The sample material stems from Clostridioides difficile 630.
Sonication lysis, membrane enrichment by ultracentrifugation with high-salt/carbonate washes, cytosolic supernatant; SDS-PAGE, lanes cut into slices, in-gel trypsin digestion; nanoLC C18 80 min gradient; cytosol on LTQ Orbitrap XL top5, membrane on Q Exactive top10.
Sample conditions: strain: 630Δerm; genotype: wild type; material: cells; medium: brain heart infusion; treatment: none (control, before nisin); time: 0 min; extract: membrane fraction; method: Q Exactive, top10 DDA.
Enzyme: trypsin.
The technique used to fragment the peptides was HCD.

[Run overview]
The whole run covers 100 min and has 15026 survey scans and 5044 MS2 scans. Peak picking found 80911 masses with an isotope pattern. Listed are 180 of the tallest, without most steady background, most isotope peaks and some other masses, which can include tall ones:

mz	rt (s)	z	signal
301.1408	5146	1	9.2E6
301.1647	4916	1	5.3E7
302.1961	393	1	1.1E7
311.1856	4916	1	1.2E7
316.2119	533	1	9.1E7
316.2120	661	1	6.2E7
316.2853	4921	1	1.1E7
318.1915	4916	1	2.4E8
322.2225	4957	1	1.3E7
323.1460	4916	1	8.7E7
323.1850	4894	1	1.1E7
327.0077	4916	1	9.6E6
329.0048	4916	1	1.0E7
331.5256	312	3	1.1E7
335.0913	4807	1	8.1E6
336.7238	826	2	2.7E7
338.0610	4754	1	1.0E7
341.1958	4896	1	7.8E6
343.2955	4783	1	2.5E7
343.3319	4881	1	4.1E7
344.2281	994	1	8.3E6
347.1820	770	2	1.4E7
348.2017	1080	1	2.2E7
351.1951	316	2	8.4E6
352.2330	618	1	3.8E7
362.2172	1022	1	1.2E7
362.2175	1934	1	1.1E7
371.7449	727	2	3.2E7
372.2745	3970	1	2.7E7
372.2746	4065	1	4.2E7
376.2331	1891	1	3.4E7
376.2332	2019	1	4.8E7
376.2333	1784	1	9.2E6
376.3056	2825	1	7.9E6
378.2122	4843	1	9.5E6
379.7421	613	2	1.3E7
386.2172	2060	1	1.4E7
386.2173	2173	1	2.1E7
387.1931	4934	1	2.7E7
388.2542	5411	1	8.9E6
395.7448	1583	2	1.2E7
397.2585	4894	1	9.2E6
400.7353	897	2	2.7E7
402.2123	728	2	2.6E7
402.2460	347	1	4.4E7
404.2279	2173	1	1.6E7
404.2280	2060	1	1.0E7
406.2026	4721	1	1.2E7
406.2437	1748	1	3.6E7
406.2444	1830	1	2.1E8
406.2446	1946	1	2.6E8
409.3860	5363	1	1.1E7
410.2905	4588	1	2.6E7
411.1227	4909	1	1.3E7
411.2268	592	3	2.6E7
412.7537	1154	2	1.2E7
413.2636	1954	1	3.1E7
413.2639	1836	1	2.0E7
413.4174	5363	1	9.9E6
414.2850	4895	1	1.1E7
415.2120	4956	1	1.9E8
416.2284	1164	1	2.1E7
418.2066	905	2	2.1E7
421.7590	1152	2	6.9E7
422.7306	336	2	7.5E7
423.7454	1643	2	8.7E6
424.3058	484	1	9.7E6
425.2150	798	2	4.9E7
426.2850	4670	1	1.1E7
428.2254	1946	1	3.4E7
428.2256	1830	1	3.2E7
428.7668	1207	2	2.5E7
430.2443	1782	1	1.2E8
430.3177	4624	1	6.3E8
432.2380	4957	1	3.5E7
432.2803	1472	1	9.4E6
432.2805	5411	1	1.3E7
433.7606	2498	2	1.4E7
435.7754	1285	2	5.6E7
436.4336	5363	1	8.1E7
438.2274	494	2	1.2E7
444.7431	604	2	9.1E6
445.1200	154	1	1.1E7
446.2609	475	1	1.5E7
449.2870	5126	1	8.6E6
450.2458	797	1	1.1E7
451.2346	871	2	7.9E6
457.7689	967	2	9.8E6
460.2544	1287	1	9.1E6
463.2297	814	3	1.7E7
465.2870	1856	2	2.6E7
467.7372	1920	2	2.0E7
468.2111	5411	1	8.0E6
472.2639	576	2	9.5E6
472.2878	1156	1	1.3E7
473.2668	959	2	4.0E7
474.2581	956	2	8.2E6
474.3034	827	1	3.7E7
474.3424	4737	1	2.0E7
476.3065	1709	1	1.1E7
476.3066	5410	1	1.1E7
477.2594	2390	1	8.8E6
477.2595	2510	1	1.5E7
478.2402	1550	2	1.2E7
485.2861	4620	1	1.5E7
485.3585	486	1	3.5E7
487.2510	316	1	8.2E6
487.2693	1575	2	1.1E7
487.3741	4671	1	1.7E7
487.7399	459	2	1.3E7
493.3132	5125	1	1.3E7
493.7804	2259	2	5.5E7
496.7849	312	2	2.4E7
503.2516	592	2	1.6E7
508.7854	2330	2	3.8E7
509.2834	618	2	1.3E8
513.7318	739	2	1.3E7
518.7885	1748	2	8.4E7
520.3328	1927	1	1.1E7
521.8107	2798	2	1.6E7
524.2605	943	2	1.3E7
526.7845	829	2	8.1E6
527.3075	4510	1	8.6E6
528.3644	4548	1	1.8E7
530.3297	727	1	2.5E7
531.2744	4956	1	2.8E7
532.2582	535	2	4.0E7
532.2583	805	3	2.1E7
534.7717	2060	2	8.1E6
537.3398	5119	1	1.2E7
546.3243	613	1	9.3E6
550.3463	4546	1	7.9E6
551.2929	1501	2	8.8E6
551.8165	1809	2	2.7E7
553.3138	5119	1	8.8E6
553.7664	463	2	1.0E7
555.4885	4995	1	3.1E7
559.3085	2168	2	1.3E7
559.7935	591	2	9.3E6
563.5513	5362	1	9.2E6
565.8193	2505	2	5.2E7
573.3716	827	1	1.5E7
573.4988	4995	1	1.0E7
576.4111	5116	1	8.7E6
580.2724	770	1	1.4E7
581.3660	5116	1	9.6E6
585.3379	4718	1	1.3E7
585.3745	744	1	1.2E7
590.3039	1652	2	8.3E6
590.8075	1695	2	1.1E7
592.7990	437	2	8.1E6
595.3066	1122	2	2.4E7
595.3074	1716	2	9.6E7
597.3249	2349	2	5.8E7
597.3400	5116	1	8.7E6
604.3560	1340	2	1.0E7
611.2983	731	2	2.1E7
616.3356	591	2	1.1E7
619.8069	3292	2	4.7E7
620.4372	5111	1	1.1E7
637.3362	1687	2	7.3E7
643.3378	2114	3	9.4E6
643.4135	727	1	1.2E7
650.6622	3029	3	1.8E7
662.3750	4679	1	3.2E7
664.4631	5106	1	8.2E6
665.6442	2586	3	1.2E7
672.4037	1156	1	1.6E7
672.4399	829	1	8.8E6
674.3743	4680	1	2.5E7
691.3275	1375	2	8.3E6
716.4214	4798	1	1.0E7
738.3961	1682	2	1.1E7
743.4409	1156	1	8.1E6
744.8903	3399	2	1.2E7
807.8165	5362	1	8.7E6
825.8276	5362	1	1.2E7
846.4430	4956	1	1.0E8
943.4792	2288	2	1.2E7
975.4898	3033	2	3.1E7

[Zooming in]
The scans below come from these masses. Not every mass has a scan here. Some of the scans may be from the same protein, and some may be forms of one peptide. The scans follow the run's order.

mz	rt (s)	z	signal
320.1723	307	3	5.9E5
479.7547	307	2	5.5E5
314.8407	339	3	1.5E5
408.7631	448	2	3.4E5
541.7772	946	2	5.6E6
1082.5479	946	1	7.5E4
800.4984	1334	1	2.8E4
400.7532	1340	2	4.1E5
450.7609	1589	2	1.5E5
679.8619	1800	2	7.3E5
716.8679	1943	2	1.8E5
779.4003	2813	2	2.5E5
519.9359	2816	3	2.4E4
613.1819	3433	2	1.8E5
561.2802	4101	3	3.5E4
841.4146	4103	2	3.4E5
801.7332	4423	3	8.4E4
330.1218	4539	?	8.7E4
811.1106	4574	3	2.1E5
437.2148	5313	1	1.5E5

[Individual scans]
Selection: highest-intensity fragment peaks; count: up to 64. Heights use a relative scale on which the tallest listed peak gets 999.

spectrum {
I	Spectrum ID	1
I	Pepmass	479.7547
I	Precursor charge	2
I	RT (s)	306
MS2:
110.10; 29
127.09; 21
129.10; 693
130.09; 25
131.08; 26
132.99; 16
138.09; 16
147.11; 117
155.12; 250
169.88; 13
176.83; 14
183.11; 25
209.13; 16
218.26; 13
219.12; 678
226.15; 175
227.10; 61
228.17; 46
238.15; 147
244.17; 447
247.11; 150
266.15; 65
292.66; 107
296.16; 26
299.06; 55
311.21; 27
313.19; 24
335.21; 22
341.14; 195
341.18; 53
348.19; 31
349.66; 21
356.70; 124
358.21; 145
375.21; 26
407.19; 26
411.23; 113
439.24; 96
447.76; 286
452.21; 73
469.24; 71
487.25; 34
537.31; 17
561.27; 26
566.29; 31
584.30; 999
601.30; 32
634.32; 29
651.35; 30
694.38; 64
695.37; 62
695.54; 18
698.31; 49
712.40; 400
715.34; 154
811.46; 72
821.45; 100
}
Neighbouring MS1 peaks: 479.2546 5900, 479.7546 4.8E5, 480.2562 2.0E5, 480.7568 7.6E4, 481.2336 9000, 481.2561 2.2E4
Interpretation: M(+15.99)VKPENPK (99%)
Protein: Probable transporter (CD630_13850, Q18BQ2)
Fragment matches: y1-H2O 129.10; y1-NH3 130.09; y1 147.11; b2-CH4SO 183.11; a2 219.12; y2-H2O 226.15; internal PE 227.10; internal VK 228.17; y2 244.17; b2 247.11; y5 2+ 292.66; b3-CH4SO 311.21; internal PEN 341.14; y3-NH3 341.18; y6-NH3 2+ 348.19; b6-NH3 2+ 349.66; y6 2+ 356.70; y3 358.21; b3 375.21; prec-CH4SO 2+ 447.76; y4-H2O 469.24; y4 487.25; b5-CH4SO 537.31; y5-H2O 566.29; y5 584.30; b5 601.30; b6-CH4SO 651.35; y6-H2O 694.38; y6-NH3 695.37; b6-NH3 698.31; y6 712.40; b6 715.34; y7 811.46

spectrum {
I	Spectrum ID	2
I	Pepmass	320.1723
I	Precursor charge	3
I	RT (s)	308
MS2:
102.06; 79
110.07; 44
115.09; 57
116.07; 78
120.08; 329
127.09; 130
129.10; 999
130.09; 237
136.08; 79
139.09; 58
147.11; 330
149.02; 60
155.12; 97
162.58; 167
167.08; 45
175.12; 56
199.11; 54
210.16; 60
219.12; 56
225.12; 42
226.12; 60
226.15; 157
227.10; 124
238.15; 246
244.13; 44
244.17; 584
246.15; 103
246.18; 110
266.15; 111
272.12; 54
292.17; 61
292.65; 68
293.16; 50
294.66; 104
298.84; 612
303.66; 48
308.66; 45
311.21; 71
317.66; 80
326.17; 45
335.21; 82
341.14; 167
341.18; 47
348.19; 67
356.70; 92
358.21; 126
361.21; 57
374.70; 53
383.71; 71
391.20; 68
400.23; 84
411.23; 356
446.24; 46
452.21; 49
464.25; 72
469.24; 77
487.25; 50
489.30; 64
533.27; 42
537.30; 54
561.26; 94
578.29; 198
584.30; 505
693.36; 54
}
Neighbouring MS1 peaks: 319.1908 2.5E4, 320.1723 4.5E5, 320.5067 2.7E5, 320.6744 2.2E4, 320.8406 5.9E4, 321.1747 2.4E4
Same neutral mass as scan 1, at another charge and at about the same time. The peaks in common include scan 1's y1, y2, y3, y4, y5, y5 2+ and y6 2+.
Interpretation: M(+15.99)VKPENPK (99%)
Protein: Probable transporter (CD630_13850, Q18BQ2)
Fragment matches: immonium E 102.06; y1-H2O 129.10; y1-NH3 130.09; y1 147.11; a2 219.12; y2-H2O 226.15; y4 2+ 244.13; y2 244.17; y5 2+ 292.65; prec-CH4SO 3+ 298.84; b3-CH4SO 311.21; internal PEN 341.14; y3-NH3 341.18; y6-NH3 2+ 348.19; y6 2+ 356.70; y3 358.21; y4-H2O 469.24; y4 487.25; b5-CH4SO 537.30; y5 584.30

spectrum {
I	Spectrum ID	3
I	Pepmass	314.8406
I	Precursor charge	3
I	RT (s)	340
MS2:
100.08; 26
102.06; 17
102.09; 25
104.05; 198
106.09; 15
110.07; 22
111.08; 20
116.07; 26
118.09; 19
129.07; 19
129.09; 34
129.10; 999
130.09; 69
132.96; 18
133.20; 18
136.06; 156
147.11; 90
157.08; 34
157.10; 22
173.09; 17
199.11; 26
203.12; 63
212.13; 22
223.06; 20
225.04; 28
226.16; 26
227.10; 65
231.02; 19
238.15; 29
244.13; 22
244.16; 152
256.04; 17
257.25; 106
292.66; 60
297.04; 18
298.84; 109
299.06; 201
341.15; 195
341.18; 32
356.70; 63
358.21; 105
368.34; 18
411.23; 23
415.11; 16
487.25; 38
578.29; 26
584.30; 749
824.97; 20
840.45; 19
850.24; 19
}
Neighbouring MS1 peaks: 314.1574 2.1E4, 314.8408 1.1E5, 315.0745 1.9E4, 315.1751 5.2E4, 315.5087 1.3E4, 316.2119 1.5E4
Compared with scan 1, this peptide measures about 15.99 Da lighter. The peaks in common include that scan's y1, y2, y3, y4, y5, y5 2+ and y6 2+.
Interpretation: MVKPENPK (99%)
Protein: Probable transporter (CD630_13850, Q18BQ2)
Fragment matches: immonium E 102.06; immonium M 104.05; y1-H2O 129.10; y1-NH3 130.09; y1 147.11; a2 203.12; y2-H2O 226.16; y4 2+ 244.13; y2 244.16; y5 2+ 292.66; internal PEN 341.15; y3-NH3 341.18; y6 2+ 356.70; y3 358.21; y4 487.25; y5 584.30

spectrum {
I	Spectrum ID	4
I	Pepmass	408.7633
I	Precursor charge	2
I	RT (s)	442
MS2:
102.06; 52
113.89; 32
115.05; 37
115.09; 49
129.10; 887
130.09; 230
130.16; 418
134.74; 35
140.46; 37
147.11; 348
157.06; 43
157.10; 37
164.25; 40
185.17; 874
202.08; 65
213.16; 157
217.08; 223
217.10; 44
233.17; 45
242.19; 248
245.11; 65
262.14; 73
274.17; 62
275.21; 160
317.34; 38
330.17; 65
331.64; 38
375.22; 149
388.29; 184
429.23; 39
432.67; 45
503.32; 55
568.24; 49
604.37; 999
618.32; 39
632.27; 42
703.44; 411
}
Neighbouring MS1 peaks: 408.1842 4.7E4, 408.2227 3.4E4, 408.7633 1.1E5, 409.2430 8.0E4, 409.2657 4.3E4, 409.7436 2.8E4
Interpretation: IVSELKK (80%)
Protein: PTS system, mannose-specfic IIC component (CD630_30130, Q184K3), if the peptide is right
Fragment matches: immonium E 102.06; y1-H2O 129.10; y1-NH3 130.09; y1 147.11; a2 185.17; b2 213.16; internal SE 217.08; internal LK 242.19; y2 275.21; internal SEL 330.17; y3 388.29; b4 429.23; y5 604.37; y6 703.44

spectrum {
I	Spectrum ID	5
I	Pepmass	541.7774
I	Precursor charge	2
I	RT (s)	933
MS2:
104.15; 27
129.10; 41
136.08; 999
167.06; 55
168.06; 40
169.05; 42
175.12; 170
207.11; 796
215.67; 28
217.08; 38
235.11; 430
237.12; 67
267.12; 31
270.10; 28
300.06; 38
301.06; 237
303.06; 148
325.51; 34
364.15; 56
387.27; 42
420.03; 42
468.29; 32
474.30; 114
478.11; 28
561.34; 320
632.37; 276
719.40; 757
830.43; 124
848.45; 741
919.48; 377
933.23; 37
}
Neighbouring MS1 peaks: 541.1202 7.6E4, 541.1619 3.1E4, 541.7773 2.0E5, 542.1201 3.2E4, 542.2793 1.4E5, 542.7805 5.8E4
Interpretation: YAESASSIVR (99%)
Protein: PTS system, mannose-specfic IIC component (CD630_30130, Q184K3)
Fragment matches: immonium Y 136.08; y1 175.12; a2 207.11; internal ES 217.08; b2 235.11; b3 364.15; y3 387.27; y4 474.30; y5 561.34; y6 632.37; y7 719.40; y8-H2O 830.43; y8 848.45; y9 919.48

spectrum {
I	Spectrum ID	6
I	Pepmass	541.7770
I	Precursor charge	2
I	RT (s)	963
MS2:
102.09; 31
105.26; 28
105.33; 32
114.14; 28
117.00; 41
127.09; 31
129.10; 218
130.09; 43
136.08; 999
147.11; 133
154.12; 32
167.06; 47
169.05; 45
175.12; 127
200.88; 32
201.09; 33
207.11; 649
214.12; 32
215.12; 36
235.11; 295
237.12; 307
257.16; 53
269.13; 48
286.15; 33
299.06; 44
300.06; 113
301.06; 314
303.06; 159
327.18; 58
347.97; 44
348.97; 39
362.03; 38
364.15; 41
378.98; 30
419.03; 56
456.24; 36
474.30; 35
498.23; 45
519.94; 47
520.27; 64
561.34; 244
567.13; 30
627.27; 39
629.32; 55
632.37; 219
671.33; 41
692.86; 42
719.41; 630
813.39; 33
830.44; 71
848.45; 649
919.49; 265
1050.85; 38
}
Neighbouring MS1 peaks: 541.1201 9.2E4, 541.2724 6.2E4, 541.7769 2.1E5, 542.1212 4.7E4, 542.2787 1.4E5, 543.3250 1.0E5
Same precursor as scan 5. Shared peaks include scan 5's b3, y1, y4, y5, y6, y7, y8 and y9.
Interpretation: YAESASSIVR (99%)
Protein: PTS system, mannose-specfic IIC component (CD630_30130, Q184K3)
Fragment matches: immonium Y 136.08; y1 175.12; internal AE 201.09; a2 207.11; b2 235.11; y2-NH3 257.16; b3 364.15; y4 474.30; y5 561.34; y6 632.37; y7 719.41; y8-H2O 830.44; y8 848.45; y9 919.49

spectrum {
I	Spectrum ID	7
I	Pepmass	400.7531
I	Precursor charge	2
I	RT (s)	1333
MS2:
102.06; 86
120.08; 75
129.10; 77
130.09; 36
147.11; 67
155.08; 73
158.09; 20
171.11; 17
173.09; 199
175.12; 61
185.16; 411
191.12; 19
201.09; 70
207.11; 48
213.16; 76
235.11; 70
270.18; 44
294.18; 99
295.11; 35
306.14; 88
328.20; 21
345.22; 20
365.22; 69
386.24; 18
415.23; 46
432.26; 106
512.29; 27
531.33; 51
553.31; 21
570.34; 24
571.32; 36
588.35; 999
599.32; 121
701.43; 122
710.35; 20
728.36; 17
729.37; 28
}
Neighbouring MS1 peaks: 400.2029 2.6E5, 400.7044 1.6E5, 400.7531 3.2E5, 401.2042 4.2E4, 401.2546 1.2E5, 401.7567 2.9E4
Interpretation: VIGVSGLR (99%)
Protein: Probable transporter (CD630_13850, Q18BQ2)
Fragment matches: y1-NH3 158.09; internal IG 171.11; y1 175.12; a2 185.16; b2 213.16; b3 270.18; y3-NH3 328.20; y3 345.22; y4-NH3 415.23; y4 432.26; y5 531.33; y6-H2O 570.34; y6-NH3 571.32; y6 588.35; y7 701.43

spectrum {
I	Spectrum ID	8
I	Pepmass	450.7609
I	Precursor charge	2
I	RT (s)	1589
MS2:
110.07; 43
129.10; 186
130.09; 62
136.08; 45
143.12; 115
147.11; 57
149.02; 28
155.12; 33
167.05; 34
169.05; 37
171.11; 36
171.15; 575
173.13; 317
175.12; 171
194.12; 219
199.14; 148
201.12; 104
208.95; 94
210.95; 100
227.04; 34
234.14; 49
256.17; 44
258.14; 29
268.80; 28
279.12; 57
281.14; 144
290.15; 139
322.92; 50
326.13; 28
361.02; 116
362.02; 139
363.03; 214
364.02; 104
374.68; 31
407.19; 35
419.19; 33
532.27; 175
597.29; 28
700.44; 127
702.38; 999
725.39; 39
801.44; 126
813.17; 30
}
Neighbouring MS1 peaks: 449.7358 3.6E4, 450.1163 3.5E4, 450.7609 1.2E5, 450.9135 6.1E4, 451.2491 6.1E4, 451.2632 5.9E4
Interpretation: VVGILEDR (99%)
Protein: ABC-type transport system, permease (CD630_03370, Q18D74)
Fragment matches: internal GI-CO 143.12; internal GI 171.11; a2 171.15; y1 175.12; b2 199.14; b3 256.17; y2 290.15; y3 419.19; y4 532.27; y6 702.38; y7 801.44

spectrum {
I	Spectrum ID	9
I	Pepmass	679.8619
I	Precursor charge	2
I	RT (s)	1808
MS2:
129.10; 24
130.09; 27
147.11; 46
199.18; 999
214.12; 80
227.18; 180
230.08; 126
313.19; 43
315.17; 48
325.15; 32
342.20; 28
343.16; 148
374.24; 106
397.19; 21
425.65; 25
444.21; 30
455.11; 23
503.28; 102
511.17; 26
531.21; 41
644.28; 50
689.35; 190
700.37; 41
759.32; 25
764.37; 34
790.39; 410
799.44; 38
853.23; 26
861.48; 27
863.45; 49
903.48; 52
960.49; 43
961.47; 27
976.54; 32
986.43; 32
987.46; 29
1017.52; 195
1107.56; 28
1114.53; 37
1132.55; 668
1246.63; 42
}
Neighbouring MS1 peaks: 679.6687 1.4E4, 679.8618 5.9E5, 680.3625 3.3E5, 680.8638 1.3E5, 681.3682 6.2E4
Interpretation: LIDGGITGEENIK (99%)
Protein: Probable transporter (CD630_13850, Q18BQ2)
Fragment matches: y1-H2O 129.10; y1-NH3 130.09; y1 147.11; a2 199.18; b2 227.18; internal DGG 230.08; b3 342.20; internal IDGG 343.16; y3 374.24; y4 503.28; y6 689.35; y7 790.39; y8 903.48; y10 1017.52; y11-H2O 1114.53; y11 1132.55

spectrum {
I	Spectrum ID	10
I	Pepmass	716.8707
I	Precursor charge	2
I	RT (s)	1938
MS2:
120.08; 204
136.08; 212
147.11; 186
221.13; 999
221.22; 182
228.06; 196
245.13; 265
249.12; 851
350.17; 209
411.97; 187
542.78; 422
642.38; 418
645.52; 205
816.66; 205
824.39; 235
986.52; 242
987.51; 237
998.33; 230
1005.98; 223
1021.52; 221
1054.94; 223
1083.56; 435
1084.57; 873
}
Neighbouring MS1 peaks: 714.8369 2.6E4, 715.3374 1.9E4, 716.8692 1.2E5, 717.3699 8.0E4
Interpretation: TFTPGEGTPAVDIK (90%)
Protein: ABC-type transport system, permease (CD630_03370, Q18D74)
Fragment matches: immonium F 120.08; y1 147.11; a2 221.13; b2 249.12; b3 350.17; y6 642.38; y10 986.52; y11 1083.56

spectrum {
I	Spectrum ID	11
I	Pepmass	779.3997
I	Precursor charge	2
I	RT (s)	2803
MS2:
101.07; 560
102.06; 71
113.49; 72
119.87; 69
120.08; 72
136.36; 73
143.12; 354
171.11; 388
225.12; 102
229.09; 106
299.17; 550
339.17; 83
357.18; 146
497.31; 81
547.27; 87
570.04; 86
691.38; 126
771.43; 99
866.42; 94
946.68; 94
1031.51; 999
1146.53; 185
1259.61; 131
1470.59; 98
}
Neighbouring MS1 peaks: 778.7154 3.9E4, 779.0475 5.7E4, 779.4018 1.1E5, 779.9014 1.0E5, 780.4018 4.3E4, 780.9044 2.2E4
Interpretation: GLQLDPENPAASAFK (90%)
Protein: Probable transporter (CD630_13850, Q18BQ2)
Fragment matches: immonium Q 101.07; immonium E 102.06; immonium F 120.08; a2 143.12; b2 171.11; b3 299.17; internal QLD 357.18; y7 691.38; y10 1031.51; y11 1146.53; y12 1259.61

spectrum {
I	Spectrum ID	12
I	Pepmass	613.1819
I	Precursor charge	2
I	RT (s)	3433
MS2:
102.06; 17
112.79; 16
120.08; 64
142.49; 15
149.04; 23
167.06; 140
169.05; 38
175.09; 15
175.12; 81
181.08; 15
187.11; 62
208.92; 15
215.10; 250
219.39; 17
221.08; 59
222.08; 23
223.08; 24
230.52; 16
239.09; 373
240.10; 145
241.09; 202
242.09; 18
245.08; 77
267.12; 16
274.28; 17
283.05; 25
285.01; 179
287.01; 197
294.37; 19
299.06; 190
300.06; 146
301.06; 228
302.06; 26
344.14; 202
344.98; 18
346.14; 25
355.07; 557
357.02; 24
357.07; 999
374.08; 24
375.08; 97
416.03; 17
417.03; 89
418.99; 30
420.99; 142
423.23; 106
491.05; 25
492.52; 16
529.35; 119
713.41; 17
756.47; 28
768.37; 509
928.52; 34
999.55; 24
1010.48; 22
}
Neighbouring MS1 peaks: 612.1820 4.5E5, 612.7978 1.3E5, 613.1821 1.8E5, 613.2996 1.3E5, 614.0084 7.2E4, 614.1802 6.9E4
Interpretation: unassigned

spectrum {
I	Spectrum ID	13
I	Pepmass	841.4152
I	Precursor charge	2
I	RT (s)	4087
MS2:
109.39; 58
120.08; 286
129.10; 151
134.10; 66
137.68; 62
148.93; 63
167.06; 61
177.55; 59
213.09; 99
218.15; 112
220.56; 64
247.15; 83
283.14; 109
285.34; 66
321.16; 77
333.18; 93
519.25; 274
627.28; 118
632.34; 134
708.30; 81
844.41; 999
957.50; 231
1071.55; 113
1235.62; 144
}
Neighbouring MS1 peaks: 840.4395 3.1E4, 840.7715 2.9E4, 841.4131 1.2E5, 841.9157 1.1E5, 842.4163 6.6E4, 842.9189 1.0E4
Interpretation: VGGSFYNIPDIWDAK (99%)
Protein: PTS system, mannose-specfic IIC component (CD630_30130, Q184K3)
Fragment matches: immonium F 120.08; a2 129.10; internal PD 213.09; y2 218.15; b4-H2O 283.14; y3 333.18; y4 519.25; internal PDIWD 627.28; y5 632.34; b7-NH3 708.30; y7 844.41; y8 957.50; y9 1071.55

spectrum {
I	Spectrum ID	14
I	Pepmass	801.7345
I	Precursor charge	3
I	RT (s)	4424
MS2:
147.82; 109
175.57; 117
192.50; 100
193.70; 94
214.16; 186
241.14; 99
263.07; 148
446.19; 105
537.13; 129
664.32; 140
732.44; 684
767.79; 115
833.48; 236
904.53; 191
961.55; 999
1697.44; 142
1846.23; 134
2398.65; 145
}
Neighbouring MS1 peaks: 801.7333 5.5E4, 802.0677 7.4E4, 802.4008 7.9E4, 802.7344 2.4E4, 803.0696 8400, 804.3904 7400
Interpretation: QLPDNIEDAAM(+15.99)DLGATPIYALR (60%)
Protein: ABC-type transport system,spermidine/putrescine permease (potC, Q18AM6), if the peptide is right
Fragment matches: a2 214.16; internal M(+15.99)D 263.07; b6-NH3 664.32; y6 732.44; y7 833.48; y8 904.53; y9 961.55

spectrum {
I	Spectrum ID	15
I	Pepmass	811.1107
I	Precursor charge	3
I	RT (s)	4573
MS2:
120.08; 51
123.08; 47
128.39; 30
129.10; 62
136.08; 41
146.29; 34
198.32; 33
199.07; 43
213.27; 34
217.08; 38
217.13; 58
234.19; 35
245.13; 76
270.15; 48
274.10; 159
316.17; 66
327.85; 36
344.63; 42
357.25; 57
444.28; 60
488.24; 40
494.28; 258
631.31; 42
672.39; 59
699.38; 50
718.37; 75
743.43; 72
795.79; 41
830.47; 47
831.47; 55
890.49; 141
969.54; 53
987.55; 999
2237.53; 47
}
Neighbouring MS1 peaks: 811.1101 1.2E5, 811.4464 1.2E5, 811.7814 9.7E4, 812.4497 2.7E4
Interpretation: SSLIM(+15.99)GLIGVSEGAIPFAVESPLK (90%)
Protein: PTS system, mannose-specfic IIC component (CD630_30130, Q184K3)
Fragment matches: immonium F 120.08; y1-H2O 129.10; internal SE-H2O 199.07; internal SE 217.08; internal PF-CO 217.13; internal PF 245.13; b3-H2O 270.15; internal SEG 274.10; internal PFA 316.17; y3 357.25; y4 444.28; y9 2+ 494.28; internal PFAVES 631.31; y6 672.39; b7 718.37; y7 743.43; b8 831.47; y8 890.49; b10-H2O 969.54; b10 987.55

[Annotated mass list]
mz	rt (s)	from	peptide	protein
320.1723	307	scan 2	M(+15.99)VKPENPK	Probable transporter (Q18BQ2)
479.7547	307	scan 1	M(+15.99)VKPENPK	Probable transporter (Q18BQ2)
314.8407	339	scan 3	MVKPENPK	Probable transporter (Q18BQ2)
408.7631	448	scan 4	IVSELKK (uncertain)	PTS system, mannose-specfic IIC component (Q184K3), if the peptide is right
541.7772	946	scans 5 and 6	YAESASSIVR	PTS system, mannose-specfic IIC component (Q184K3)
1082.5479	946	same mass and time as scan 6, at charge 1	YAESASSIVR	PTS system, mannose-specfic IIC component (Q184K3)
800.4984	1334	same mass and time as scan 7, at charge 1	VIGVSGLR	Probable transporter (Q18BQ2)
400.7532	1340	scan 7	VIGVSGLR	Probable transporter (Q18BQ2)
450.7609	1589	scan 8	VVGILEDR	ABC-type transport system, permease (Q18D74)
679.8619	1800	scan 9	LIDGGITGEENIK	Probable transporter (Q18BQ2)
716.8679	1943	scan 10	TFTPGEGTPAVDIK	ABC-type transport system, permease (Q18D74)
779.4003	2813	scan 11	GLQLDPENPAASAFK	Probable transporter (Q18BQ2)
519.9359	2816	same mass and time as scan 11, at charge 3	GLQLDPENPAASAFK	Probable transporter (Q18BQ2)
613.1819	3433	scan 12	no label	-
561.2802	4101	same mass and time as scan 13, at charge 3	VGGSFYNIPDIWDAK	PTS system, mannose-specfic IIC component (Q184K3)
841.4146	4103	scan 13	VGGSFYNIPDIWDAK	PTS system, mannose-specfic IIC component (Q184K3)
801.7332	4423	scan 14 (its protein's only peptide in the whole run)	QLPDNIEDAAM(+15.99)DLGATPIYALR (uncertain)	potC, if the peptide is right (rests on one peptide)
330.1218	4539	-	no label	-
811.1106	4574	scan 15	SSLIM(+15.99)GLIGVSEGAIPFAVESPLK	PTS system, mannose-specfic IIC component (Q184K3)
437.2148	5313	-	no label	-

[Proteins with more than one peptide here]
- Scans 1, 2, 3, 7, 9 and 11: 4 peptides of Probable transporter (CD630_13850, Q18BQ2). These scans cover residues 71-78, 182-189, 215-227 and 258-272 of its 406 residues.
- Scans 5, 6, 13 and 15: 3 peptides of PTS system, mannose-specfic IIC component (CD630_30130, Q184K3). These scans cover residues 41-65 and 265-288 of its 371 residues. Scan 4 may belong here too.
- Scans 8 and 10: 2 peptides of ABC-type transport system, permease (CD630_03370, Q18D74). These scans cover residues 162-169 and 591-604 of its 858 residues.